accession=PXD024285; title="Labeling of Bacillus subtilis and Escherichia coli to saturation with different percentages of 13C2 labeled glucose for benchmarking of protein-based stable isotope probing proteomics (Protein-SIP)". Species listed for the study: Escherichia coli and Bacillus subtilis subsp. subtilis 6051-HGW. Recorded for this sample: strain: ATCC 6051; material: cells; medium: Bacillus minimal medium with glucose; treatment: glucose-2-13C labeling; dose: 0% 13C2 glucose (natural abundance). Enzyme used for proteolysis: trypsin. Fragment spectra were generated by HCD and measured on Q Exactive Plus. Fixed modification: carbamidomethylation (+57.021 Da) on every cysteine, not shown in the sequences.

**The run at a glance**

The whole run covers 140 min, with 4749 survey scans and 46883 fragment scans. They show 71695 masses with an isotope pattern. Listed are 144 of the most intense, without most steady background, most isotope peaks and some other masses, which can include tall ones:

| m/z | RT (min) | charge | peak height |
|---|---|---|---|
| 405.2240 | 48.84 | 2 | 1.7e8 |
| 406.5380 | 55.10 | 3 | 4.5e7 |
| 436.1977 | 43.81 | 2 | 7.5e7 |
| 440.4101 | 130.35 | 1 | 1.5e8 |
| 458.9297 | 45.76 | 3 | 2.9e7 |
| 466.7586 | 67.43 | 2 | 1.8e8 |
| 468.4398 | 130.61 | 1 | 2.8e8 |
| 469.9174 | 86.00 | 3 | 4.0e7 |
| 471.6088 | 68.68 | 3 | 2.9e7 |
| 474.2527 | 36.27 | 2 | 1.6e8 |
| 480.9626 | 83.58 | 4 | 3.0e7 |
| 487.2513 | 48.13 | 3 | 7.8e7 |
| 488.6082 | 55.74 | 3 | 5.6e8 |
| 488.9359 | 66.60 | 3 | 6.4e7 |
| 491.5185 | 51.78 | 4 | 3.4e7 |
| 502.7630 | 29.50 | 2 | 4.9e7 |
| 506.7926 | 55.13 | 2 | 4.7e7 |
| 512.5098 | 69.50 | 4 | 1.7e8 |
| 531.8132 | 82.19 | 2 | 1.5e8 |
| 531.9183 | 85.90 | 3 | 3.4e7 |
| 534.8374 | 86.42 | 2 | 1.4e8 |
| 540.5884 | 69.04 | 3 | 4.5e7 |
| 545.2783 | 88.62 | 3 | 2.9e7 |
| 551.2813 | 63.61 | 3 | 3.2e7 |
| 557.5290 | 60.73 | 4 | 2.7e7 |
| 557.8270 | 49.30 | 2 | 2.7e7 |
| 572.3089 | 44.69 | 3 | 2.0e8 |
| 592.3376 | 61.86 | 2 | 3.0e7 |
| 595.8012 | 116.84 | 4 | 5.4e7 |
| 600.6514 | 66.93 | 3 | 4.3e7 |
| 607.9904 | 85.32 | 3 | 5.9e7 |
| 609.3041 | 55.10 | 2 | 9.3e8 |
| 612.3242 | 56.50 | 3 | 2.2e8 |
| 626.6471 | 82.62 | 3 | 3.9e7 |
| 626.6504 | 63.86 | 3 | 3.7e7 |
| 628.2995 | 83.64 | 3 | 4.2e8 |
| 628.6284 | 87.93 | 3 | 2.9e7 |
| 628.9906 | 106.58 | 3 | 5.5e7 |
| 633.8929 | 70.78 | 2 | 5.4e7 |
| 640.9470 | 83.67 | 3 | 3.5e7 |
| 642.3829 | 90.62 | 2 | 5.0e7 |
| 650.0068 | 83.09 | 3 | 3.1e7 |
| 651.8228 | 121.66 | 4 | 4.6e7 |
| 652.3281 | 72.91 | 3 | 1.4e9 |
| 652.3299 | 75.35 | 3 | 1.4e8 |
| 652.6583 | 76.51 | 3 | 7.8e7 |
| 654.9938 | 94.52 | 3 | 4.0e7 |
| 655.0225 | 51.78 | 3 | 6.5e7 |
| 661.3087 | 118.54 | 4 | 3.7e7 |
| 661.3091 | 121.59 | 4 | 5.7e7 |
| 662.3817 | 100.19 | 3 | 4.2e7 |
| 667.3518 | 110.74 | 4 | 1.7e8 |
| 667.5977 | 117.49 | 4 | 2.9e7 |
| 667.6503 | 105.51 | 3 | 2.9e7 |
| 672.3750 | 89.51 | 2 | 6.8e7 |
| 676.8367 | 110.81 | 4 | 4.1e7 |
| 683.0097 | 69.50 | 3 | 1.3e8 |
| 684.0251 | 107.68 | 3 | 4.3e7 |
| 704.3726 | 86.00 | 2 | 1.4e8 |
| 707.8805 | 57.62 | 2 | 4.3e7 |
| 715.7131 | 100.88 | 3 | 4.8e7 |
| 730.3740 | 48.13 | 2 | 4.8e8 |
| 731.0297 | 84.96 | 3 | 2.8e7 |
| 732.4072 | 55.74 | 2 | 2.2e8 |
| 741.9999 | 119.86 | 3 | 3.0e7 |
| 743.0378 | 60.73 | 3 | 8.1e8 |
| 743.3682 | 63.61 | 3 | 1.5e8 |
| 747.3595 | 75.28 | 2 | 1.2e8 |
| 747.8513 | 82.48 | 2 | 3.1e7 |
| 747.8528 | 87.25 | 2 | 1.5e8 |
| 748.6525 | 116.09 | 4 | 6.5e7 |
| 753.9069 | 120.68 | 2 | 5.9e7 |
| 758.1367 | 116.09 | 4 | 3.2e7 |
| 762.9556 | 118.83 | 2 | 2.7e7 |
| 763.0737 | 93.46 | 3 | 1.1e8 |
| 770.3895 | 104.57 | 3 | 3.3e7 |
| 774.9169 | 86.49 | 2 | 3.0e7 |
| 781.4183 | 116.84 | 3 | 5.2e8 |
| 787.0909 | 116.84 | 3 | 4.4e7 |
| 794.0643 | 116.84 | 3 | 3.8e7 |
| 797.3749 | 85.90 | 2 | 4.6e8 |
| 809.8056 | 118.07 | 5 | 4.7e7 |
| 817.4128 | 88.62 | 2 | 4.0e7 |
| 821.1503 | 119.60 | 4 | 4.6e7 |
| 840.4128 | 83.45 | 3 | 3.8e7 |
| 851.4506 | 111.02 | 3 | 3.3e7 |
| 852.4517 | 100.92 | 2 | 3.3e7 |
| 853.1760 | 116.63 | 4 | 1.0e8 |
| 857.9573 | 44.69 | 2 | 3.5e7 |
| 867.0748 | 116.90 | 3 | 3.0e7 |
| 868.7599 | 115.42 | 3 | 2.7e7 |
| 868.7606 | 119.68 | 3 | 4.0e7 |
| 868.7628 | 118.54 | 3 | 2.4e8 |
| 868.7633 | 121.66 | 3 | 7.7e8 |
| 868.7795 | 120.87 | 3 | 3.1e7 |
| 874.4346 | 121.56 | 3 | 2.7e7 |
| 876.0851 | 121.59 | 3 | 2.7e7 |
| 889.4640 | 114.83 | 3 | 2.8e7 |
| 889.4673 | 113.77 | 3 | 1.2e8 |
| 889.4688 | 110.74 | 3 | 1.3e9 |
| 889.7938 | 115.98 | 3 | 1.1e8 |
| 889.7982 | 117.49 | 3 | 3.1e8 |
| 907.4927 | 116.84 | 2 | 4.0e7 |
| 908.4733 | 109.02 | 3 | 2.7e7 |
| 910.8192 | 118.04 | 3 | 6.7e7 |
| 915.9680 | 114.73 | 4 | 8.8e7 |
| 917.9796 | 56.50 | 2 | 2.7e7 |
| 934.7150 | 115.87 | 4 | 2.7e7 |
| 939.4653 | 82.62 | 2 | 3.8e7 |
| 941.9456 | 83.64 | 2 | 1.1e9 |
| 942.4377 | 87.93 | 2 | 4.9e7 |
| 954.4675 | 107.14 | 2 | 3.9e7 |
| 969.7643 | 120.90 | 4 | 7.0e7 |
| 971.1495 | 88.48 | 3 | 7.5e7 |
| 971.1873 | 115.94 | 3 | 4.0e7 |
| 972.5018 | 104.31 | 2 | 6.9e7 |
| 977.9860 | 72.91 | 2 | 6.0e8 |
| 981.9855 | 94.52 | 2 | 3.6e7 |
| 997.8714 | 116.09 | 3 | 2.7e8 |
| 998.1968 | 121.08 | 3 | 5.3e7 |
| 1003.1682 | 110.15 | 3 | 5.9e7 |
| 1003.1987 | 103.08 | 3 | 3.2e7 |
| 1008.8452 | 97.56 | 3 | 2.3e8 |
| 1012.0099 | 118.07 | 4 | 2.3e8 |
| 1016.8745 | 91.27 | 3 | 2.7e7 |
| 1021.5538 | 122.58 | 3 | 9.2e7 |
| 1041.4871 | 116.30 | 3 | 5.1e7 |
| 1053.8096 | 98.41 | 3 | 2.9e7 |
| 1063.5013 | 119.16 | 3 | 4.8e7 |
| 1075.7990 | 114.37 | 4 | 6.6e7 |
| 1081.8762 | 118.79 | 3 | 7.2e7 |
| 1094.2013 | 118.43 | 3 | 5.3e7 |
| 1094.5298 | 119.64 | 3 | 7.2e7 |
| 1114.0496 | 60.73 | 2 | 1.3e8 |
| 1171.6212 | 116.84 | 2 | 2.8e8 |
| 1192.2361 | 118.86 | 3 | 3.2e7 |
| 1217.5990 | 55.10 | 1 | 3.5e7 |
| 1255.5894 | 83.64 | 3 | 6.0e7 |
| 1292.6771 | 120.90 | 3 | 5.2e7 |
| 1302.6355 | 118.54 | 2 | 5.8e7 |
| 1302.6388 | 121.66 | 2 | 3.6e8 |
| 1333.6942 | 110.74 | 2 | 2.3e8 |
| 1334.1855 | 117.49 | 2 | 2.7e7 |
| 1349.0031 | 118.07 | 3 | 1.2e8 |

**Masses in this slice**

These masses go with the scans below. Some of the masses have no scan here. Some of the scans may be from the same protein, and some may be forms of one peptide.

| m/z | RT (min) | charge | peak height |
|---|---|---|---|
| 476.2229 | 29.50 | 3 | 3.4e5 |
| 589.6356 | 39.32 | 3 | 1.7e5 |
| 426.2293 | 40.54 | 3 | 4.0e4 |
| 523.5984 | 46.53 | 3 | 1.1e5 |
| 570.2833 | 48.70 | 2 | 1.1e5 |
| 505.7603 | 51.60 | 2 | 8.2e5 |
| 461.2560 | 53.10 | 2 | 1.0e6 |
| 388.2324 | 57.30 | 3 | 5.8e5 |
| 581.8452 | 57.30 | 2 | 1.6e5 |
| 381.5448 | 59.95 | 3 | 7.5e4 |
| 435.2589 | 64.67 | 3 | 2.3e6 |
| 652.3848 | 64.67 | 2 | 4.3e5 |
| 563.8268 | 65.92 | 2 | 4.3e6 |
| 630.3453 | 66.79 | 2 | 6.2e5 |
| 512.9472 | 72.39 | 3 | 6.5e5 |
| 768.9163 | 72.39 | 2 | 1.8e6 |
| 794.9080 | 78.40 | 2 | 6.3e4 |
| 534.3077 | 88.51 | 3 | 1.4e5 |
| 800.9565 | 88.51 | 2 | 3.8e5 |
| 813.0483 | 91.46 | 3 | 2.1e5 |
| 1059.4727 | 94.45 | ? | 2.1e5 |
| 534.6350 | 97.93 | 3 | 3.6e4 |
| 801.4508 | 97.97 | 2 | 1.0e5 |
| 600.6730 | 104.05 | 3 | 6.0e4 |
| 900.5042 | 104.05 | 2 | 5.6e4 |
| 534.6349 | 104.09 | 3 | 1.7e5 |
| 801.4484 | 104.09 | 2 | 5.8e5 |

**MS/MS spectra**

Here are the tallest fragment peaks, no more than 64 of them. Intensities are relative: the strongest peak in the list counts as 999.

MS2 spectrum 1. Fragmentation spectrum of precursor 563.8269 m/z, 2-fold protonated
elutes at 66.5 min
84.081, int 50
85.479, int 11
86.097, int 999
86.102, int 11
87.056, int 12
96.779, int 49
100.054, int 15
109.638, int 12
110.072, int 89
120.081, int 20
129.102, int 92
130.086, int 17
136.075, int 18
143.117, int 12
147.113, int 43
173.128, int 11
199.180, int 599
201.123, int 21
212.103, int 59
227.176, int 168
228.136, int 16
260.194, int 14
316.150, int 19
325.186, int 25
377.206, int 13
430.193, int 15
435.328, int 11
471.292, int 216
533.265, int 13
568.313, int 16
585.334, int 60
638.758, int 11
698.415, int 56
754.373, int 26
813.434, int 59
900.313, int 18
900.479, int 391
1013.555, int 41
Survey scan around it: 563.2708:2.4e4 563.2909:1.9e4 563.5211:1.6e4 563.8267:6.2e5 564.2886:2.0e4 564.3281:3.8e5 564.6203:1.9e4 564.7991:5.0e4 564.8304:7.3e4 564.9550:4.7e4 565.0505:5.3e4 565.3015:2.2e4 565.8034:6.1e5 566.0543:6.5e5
Likeliest peptide: ILSDLNPNIK (99%)
Fragment annotation: 147.113: y1; 260.194: y2; 471.292: y4; 585.334: y5; 698.415: y6; 813.434: y7; 900.479: y8; 1013.555: y9; 227.176: b2; 129.102: y1-H2O; 130.086: y1-NH3; 568.313: y5-NH3; 199.180: a2; 173.128: internal LS-CO; 201.123: internal LS; 212.103: internal NP; 228.136: internal LN; 316.150: internal LSD; 325.186: internal LNP; 430.193: internal SDLN; 84.081: imm K-NH3; 86.097: imm L/I; 87.056: imm N

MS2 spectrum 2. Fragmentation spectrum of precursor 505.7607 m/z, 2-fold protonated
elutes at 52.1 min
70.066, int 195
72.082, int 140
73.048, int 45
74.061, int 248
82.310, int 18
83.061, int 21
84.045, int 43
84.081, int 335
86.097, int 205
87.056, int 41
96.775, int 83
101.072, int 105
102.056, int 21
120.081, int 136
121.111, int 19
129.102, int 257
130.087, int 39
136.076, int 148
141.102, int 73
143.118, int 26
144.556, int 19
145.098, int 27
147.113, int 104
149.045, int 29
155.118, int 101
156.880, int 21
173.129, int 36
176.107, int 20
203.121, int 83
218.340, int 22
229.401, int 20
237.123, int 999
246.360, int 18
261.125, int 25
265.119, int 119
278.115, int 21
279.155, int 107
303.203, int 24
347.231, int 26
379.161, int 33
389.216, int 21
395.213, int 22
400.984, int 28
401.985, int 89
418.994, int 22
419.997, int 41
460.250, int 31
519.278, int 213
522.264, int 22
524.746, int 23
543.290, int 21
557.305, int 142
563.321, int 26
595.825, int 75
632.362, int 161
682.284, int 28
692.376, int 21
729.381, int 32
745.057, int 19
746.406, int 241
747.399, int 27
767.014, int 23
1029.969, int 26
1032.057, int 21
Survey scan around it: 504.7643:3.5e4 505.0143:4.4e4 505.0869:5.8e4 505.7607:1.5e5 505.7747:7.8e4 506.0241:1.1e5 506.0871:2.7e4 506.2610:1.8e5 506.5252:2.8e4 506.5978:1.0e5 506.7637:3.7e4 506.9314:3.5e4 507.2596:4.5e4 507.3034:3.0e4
Likeliest peptide: TYNIGDTVK (99%)
Fragment annotation: 147.113: y1; 347.231: y3; 519.278: y5; 632.362: y6; 746.406: y7; 265.119: b2; 379.161: b3; 129.102: y1-H2O; 130.087: y1-NH3; 729.381: y7-NH3; 74.061: a1; 237.123: a2; 278.115: internal YN; 72.082: imm V; 84.081: imm K-NH3; 86.097: imm L/I; 87.056: imm N; 136.076: imm Y

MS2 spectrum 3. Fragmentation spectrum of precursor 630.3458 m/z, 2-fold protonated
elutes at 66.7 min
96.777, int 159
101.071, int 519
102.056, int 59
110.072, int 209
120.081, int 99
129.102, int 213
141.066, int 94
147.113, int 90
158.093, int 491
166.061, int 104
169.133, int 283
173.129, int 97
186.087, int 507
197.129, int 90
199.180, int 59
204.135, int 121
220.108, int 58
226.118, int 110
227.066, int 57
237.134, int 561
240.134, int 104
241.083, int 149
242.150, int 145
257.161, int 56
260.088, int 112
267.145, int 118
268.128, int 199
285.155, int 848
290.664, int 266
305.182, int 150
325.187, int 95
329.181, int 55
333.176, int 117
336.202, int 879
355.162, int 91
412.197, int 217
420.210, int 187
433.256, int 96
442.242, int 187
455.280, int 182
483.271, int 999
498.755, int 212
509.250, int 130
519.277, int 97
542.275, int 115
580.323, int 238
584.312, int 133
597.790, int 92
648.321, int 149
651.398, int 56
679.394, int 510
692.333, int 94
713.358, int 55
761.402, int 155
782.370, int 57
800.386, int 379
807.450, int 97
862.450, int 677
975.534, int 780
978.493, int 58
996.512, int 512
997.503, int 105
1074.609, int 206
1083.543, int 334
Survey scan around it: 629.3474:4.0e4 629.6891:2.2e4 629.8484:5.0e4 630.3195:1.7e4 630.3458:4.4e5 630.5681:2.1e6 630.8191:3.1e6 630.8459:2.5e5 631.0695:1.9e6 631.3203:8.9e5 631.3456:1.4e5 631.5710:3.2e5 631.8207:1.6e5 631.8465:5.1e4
Likeliest peptide: NAVITLEVSGEK (99%)
Fragment annotation: 147.113: y1; 333.176: y3; 420.210: y4; 519.277: y5; 648.321: y6; 761.402: y7; 862.450: y8; 975.534: y9; 1074.609: y10; 186.087: b2; 285.155: b3; 129.102: y1-H2O; 267.145: b3-H2O; 268.128: b3-NH3; 158.093: a2; 257.161: a3; 102.056: imm E
Apparently also in the isolation window: VHVFPVQEDGSLQSPVSEAAHTGK (4+), giving 204.135: y2; 237.134: b2; 305.182: y3; 336.202: b3; 442.242: y4; 483.271: b4; 580.323: b5; 584.312: y6; 679.394: b6; 713.358: y7; 800.386: y8; 807.450: b7; 996.512: y10; 1083.543: y11

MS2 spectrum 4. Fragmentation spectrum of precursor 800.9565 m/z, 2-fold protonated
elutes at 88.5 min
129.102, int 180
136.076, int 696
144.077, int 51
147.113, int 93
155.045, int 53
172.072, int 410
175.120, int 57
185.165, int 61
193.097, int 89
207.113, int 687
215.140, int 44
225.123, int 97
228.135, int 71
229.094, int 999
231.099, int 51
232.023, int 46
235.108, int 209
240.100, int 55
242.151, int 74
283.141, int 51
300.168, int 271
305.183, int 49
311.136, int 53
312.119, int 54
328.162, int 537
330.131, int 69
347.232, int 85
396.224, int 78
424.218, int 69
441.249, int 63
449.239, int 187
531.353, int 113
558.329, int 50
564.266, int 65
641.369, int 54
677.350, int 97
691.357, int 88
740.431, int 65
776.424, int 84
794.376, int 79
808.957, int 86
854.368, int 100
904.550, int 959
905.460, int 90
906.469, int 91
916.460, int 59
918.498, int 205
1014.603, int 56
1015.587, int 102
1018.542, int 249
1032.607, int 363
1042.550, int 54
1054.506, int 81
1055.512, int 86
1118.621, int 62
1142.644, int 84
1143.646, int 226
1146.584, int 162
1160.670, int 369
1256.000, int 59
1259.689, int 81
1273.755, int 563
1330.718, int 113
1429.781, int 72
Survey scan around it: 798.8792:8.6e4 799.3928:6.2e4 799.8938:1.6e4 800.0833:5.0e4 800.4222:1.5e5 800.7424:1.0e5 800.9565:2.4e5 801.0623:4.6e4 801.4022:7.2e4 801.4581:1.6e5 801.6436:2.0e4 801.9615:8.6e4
Likeliest peptide: NGGVLQQPLYALTVK (99%)
Fragment annotation: 147.113: y1; 347.232: y3; 531.353: y5; 904.550: y8; 1032.607: y9; 1160.670: y10; 1273.755: y11; 172.072: b2; 229.094: b3; 328.162: b4; 441.249: b5; 129.102: y1-H2O; 1014.603: y9-H2O; 1015.587: y9-NH3; 1143.646: y10-NH3; 155.045: b2-NH3; 311.136: b4-NH3; 424.218: b5-NH3; 144.077: a2; 300.168: a4; 207.113: internal YA-CO; 215.140: internal LT; 235.108: internal YA; 242.151: internal LQ; 449.239: internal YALT; 558.329: internal PLYAL; 136.076: imm Y

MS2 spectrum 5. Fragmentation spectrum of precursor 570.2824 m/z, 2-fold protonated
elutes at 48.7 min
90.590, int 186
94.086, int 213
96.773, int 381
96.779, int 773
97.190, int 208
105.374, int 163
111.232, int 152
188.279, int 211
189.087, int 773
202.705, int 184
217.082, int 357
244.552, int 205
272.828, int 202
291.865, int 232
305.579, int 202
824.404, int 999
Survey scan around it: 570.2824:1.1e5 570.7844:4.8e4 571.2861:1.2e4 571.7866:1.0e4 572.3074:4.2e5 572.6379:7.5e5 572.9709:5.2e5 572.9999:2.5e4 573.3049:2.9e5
Likeliest peptide: DTVGTQYVEK (60%); alternatively anything else (40%)
Fragment annotation: 824.404: y7; 217.082: b2; 189.087: a2

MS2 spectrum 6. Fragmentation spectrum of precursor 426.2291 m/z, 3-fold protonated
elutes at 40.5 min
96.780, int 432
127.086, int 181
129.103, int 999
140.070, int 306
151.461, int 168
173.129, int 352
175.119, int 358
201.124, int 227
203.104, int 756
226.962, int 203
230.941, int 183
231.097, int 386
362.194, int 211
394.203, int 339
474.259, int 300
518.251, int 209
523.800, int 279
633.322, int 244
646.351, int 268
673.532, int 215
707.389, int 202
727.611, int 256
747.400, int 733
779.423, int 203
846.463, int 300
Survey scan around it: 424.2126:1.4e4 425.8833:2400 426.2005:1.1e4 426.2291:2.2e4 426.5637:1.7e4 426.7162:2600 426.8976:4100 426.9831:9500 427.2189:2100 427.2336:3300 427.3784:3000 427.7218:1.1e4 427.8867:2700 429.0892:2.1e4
Likeliest peptide: TEVTVTKVEDR (99%)
Fragment annotation: 175.119: y1; 518.251: y4; 646.351: y5; 747.400: y6; 846.463: y7; 474.259: y8(2+); 523.800: y9(2+); 231.097: b2; 203.104: a2; 173.129: internal VT-CO; 201.124: internal VT

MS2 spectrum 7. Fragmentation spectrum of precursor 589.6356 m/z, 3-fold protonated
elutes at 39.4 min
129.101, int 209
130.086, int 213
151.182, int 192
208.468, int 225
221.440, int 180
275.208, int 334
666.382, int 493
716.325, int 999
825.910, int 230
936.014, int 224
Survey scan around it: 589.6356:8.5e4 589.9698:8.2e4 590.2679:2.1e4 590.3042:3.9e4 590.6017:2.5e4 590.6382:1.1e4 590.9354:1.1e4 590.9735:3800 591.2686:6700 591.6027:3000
Likeliest peptide: VEDRDTVGTQYVEKK (60%); alternatively anything else (40%)
Fragment annotation: 275.208: y2; 666.382: y5; 716.325: b6; 129.101: y1-H2O; 130.086: y1-NH3; 825.910: y14-NH3(2+)

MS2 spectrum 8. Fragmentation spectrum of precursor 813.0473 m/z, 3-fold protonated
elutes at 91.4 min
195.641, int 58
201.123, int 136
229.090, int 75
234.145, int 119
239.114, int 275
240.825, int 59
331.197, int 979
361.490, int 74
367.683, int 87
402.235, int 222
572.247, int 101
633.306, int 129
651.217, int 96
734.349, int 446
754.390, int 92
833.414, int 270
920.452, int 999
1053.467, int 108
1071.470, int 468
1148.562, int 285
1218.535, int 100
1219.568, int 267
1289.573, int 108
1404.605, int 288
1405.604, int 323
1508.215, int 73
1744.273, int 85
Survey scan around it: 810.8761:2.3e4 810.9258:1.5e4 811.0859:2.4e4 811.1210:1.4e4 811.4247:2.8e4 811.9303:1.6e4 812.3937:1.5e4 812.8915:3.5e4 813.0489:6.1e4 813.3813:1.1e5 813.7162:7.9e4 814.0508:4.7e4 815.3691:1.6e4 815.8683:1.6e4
Likeliest peptide: HTPFASLSDDFADISVTCAAPSK (99%)
Fragment annotation: 234.145: y2; 331.197: y3; 402.235: y4; 633.306: y6; 734.349: y7; 367.683: y7(2+); 833.414: y8; 920.452: y9; 1148.562: y11; 239.114: b2; 754.390: b7; 1071.470: b10; 1218.535: b11; 1289.573: b12; 1404.605: b13; 1053.467: b10-H2O; 201.123: internal SL; 1405.604: b13 iso1

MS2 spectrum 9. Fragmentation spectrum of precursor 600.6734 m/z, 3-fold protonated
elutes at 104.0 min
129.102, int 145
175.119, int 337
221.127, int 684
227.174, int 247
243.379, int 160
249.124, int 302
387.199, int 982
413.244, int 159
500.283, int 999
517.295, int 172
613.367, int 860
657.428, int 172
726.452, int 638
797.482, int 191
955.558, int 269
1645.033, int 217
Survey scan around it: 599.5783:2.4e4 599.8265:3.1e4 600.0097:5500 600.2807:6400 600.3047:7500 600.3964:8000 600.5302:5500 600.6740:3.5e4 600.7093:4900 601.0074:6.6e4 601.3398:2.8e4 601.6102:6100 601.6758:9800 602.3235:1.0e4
Likeliest peptide: TFNIAGLQASAIIIPDR (99%)
Fragment annotation: 175.119: y1; 387.199: y3; 500.283: y4; 613.367: y5; 726.452: y6; 797.482: y7; 955.558: y9; 249.124: b2; 221.127: a2; 227.174: internal II

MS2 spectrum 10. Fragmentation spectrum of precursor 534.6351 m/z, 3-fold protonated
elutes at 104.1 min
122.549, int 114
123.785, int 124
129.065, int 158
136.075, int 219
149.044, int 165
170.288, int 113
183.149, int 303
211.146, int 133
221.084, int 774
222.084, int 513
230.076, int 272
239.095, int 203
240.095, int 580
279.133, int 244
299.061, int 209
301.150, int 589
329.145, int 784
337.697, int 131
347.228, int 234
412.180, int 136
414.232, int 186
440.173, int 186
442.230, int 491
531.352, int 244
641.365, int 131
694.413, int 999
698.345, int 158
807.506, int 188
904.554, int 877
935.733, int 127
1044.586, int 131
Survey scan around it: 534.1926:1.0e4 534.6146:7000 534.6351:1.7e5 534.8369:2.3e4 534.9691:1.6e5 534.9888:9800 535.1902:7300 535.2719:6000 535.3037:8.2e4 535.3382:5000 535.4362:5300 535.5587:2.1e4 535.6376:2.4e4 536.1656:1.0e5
Relative to scan 4, the neutral mass is about 0.99 Da heavier. Shared peaks include that scan's y3, y5 and y8. Shifted by that mass: scan 4's b3 to 230.076, b4 to 329.145, b5 to 442.230.
Likeliest peptide: N(+0.98)GGVLQQPLYALTVK (95%)
Fragment annotation: 347.228: y3; 531.352: y5; 694.413: y6; 807.506: y7; 904.554: y8; 230.076: b3; 329.145: b4; 442.230: b5; 698.345: b7; 301.150: a4; 414.232: a5; 183.149: internal PL-CO; 211.146: internal PL; 136.075: imm Y

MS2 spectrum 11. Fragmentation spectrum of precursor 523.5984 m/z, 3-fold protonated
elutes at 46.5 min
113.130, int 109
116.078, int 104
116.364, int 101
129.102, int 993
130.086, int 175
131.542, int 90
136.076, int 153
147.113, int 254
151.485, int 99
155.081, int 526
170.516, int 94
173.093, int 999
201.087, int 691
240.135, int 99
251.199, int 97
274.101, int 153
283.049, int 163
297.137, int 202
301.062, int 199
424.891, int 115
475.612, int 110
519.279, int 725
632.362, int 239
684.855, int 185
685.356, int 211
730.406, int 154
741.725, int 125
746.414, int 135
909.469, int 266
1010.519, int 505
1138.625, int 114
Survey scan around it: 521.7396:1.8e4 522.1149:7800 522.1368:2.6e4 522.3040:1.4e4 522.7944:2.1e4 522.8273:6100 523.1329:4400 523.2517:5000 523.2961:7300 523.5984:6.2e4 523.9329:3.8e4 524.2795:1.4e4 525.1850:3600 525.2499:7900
Relative to scan 2, this peptide measures about 558.27 Da heavier. The peaks in common include scan 2's y1, y5, y6 and y7.
Likeliest peptide: AETEKTYNIGDTVK (99%)
Fragment annotation: 147.113: y1; 519.279: y5; 632.362: y6; 746.414: y7; 909.469: y8; 1010.519: y9; 1138.625: y10; 684.855: y12(2+); 201.087: b2; 129.102: y1-H2O; 130.086: y1-NH3; 173.093: a2; 274.101: internal GDT; 136.076: imm Y; 685.356: y12(2+) iso1

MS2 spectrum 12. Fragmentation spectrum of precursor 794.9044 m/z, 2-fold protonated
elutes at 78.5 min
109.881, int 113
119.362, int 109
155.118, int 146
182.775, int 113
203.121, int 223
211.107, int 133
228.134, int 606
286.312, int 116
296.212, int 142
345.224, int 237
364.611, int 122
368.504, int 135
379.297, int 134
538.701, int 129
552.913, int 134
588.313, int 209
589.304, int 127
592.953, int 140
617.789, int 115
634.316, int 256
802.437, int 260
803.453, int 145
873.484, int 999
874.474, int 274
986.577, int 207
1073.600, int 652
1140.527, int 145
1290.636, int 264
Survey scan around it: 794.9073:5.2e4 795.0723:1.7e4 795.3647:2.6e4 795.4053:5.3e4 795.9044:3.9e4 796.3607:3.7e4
Likeliest peptide: LNAGCSLATLQDGLR (90%)
Fragment annotation: 345.224: y3; 588.313: y5; 802.437: y7; 873.484: y8; 986.577: y9; 1073.600: y10; 1290.636: y12; 228.134: b2; 211.107: b2-NH3

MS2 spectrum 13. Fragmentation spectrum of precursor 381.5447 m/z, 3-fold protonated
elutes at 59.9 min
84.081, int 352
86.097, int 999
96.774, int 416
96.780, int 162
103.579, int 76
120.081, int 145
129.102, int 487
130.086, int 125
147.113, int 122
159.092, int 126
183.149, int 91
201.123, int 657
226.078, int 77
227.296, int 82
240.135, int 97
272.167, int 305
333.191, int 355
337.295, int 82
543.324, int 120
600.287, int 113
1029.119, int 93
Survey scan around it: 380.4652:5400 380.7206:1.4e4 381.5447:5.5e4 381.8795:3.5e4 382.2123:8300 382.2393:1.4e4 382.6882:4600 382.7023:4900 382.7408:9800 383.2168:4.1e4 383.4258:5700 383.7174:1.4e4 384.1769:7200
Likeliest peptide: no confident match

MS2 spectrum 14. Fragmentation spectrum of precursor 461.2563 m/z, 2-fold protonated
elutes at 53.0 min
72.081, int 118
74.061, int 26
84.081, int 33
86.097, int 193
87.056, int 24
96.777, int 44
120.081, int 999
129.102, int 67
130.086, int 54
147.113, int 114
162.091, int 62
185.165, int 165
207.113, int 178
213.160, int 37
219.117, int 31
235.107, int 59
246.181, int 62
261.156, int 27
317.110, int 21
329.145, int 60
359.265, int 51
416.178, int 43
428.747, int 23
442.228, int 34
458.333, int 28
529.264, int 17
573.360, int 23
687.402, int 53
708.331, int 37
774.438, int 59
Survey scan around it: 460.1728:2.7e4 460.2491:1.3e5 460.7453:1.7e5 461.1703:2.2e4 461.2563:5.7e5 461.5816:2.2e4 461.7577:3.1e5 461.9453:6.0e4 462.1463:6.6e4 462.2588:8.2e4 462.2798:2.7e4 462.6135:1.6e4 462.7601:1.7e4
Likeliest peptide: FSNDVIVK (99%)
Fragment annotation: 147.113: y1; 246.181: y2; 359.265: y3; 458.333: y4; 573.360: y5; 687.402: y6; 774.438: y7; 235.107: b2; 129.102: y1-H2O; 130.086: y1-NH3; 207.113: a2; 185.165: internal VI-CO; 213.160: internal VI; 317.110: internal SND; 329.145: internal NDV; 416.178: internal SNDV; 442.228: internal NDVI; 72.081: imm V; 84.081: imm K-NH3; 86.097: imm L/I; 87.056: imm N; 120.081: imm F

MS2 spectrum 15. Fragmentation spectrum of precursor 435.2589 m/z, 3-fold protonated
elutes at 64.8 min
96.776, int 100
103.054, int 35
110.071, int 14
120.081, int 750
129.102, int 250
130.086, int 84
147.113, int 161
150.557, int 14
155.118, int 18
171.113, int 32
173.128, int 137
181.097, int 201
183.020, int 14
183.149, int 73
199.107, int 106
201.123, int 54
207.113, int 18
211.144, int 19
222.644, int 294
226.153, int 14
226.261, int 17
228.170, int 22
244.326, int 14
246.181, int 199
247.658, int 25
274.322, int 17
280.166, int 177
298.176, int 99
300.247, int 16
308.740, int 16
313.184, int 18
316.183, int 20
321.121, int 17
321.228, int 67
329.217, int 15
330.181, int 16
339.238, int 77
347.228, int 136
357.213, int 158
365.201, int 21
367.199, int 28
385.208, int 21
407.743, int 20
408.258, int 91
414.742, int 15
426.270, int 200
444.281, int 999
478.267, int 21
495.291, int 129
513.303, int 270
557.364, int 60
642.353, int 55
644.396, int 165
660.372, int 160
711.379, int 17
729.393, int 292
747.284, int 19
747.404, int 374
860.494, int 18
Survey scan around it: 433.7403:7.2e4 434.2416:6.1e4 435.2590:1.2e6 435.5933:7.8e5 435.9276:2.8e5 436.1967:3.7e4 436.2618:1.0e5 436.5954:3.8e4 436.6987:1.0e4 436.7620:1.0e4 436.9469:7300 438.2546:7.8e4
Likeliest peptide: KPISSFSIPTVK (99%)
Fragment annotation: 147.113: y1; 246.181: y2; 347.228: y3; 444.281: y4; 222.644: y4(2+); 557.364: y5; 644.396: y6; 226.153: b2; 339.238: b3; 426.270: b4; 513.303: b5; 660.372: b6; 747.404: b7; 860.494: b8; 129.102: y1-H2O; 130.086: y1-NH3; 228.170: y2-H2O; 329.217: y3-H2O; 321.228: b3-H2O; 408.258: b4-H2O; 495.291: b5-H2O; 729.393: b7-H2O; 365.201: b7-H2O(2+); 171.113: internal PT-CO; 173.128: internal IS-CO; 181.097: internal PT-H2O; 183.149: internal PI-CO; 199.107: internal PT; 201.123: internal IS; 211.144: internal PI; 280.166: internal PIS-H2O; 298.176: internal PIS; 385.208: internal PISS; 120.081: imm F

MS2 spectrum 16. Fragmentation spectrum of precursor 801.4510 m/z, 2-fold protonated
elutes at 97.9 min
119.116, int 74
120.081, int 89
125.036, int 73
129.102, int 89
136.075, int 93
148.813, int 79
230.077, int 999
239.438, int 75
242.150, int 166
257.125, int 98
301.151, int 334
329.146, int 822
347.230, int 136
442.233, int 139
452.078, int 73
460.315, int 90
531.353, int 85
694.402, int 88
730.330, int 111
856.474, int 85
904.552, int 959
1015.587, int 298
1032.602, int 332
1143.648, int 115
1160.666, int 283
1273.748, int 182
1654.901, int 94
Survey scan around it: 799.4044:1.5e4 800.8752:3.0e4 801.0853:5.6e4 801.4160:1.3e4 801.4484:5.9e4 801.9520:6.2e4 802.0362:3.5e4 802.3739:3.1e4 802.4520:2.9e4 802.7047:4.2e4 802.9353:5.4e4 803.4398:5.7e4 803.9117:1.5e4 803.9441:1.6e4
Same neutral mass as scan 10, at another charge, but 6 min earlier. The peaks in common include scan 10's b3, b4, b5, y3, y5, y6 and y8.
Likeliest peptide: N(+0.98)GGVLQQPLYALTVK (95%)
Fragment annotation: 347.230: y3; 460.315: y4; 531.353: y5; 694.402: y6; 904.552: y8; 1032.602: y9; 1160.666: y10; 1273.748: y11; 230.077: b3; 329.146: b4; 442.233: b5; 129.102: y1-H2O; 1015.587: y9-NH3; 1143.648: y10-NH3; 301.151: a4; 242.150: internal LQ; 257.125: internal QQ; 136.075: imm Y

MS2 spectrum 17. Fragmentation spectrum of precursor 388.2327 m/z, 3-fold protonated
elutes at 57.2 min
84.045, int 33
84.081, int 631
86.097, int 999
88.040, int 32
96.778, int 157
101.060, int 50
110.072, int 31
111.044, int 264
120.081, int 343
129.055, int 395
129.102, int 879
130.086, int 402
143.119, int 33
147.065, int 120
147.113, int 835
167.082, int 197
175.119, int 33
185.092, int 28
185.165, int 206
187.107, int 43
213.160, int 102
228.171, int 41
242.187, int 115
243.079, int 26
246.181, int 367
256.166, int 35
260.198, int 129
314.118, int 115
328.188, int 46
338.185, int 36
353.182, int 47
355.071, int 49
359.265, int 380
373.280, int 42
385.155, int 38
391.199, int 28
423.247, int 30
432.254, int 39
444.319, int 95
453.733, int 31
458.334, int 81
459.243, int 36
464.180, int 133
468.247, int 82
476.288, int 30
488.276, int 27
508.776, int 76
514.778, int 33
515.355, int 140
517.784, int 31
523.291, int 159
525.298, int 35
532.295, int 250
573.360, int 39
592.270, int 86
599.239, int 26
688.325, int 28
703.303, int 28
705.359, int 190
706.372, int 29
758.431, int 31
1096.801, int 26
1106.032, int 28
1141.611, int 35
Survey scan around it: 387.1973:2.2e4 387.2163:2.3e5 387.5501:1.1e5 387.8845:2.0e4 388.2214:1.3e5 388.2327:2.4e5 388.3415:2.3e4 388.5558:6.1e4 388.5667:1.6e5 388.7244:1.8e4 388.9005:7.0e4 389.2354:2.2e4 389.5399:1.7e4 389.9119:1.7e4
Against scan 14, the neutral mass is about 241.18 Da heavier. The peaks in common include that scan's y1, y2, y3, y4 and y5. Moved by the same mass: scan 14's b2 to 476.288 (b4 here).
Likeliest peptide: LKFSNDVIVK (99%)
Fragment annotation: 147.113: y1; 246.181: y2; 359.265: y3; 458.334: y4; 573.360: y5; 525.298: y9(2+); 242.187: b2; 476.288: b4; 705.359: b6; 353.182: b6(2+); 129.102: y1-H2O; 130.086: y1-NH3; 228.171: y2-H2O; 688.325: b6-NH3; 185.165: internal VI-CO; 213.160: internal VI; 328.188: internal DVI; 464.180: internal FSND; 84.081: imm K-NH3; 86.097: imm L/I; 88.040: imm D; 120.081: imm F

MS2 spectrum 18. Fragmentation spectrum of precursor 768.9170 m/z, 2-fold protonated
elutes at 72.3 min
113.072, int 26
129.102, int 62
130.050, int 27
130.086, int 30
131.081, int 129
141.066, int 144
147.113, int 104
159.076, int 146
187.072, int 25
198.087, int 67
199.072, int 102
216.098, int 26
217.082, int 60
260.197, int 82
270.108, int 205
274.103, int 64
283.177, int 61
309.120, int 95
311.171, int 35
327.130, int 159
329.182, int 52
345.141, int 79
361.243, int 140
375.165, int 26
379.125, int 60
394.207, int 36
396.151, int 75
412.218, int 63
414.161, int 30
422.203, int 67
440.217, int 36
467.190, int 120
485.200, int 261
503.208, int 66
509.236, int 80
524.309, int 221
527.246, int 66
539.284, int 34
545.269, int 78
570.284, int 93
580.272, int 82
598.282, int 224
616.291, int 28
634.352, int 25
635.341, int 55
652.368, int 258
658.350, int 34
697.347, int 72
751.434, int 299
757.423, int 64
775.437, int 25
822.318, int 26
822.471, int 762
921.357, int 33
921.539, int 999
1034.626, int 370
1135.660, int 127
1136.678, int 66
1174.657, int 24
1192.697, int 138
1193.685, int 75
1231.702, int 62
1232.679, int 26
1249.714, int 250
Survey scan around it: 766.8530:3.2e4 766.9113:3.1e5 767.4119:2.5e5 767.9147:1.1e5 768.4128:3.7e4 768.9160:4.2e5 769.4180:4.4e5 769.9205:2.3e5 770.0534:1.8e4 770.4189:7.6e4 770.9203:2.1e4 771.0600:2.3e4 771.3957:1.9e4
Likeliest peptide: ASEGGTIVAVQYTIK (99%)
Fragment annotation: 147.113: y1; 260.197: y2; 361.243: y3; 524.309: y4; 652.368: y5; 751.434: y6; 822.471: y7; 921.539: y8; 1034.626: y9; 1135.660: y10; 1192.697: y11; 1249.714: y12; 159.076: b2; 345.141: b4; 503.208: b6; 616.291: b7; 129.102: y1-H2O; 130.086: y1-NH3; 634.352: y5-H2O; 635.341: y5-NH3; 1231.702: y12-H2O; 1232.679: y12-NH3; 141.066: b2-H2O; 270.108: b3-H2O; 327.130: b4-H2O; 485.200: b6-H2O; 598.282: b7-H2O; 697.347: b8-H2O; 131.081: a2; 187.072: internal EG; 198.087: internal GGT-H2O; 199.072: internal SE-H2O; 216.098: internal GGT; 217.082: internal SE; 274.103: internal SEG; 329.182: internal GGTI

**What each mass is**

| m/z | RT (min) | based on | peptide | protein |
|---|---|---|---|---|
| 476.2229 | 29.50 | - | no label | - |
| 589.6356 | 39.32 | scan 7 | VEDRDTVGTQYVEKK (uncertain) | yxkC, if the peptide is right |
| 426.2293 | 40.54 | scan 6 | TEVTVTKVEDR | yxkC |
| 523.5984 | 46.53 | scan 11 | AETEKTYNIGDTVK | yxkC |
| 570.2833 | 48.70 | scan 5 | DTVGTQYVEK (uncertain) | yxkC, if the peptide is right |
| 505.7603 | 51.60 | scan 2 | TYNIGDTVK | yxkC |
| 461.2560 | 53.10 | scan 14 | FSNDVIVK | yxkC |
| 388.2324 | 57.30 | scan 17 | LKFSNDVIVK | yxkC |
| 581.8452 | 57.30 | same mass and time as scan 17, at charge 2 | LKFSNDVIVK | yxkC |
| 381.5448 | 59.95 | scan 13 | no label | - |
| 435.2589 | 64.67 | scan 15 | KPISSFSIPTVK | yxkC |
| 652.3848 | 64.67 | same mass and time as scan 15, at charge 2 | KPISSFSIPTVK | yxkC |
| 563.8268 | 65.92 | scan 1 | ILSDLNPNIK | yxkC |
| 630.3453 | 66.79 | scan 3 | NAVITLEVSGEK | ctc |
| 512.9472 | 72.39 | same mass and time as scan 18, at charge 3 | ASEGGTIVAVQYTIK | yxkC |
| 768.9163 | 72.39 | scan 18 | ASEGGTIVAVQYTIK | yxkC |
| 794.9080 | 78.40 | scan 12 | LNAGCSLATLQDGLR | patB |
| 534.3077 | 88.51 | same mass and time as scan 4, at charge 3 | NGGVLQQPLYALTVK | ctc |
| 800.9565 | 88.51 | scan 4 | NGGVLQQPLYALTVK | ctc |
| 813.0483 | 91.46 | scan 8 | HTPFASLSDDFADISVTCAAPSK | patB |
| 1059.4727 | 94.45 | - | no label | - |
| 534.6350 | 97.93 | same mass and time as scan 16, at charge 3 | N(+0.98)GGVLQQPLYALTVK | ctc |
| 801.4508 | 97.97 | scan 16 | N(+0.98)GGVLQQPLYALTVK | ctc |
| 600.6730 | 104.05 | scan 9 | TFNIAGLQASAIIIPDR | patB |
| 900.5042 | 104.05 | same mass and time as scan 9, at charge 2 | TFNIAGLQASAIIIPDR | patB |
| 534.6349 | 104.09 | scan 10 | N(+0.98)GGVLQQPLYALTVK | ctc |
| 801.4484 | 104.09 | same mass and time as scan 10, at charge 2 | N(+0.98)GGVLQQPLYALTVK | ctc |

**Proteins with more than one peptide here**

- Scans 1, 2, 6, 11, 14, 15, 17 and 18: 8 peptides of Uncharacterized protein YxkC (yxkC, P94356). These scans cover residues 40-53, 57-67, 79-93, 98-109, 139-148 and 169-178 of its 180 residues. Scans 5 and 7 may belong here too.
- Scans 3, 4, 10 and 16: 2 peptides of General stress protein Ctc (ctc, P14194). These scans cover residues 57-68 and 116-130 of its 204 residues.
- Scans 8, 9 and 12: 3 peptides of Cystathionine beta-lyase PatB (patB, Q08432). These scans cover residues 212-251 and 366-380 of its 387 residues.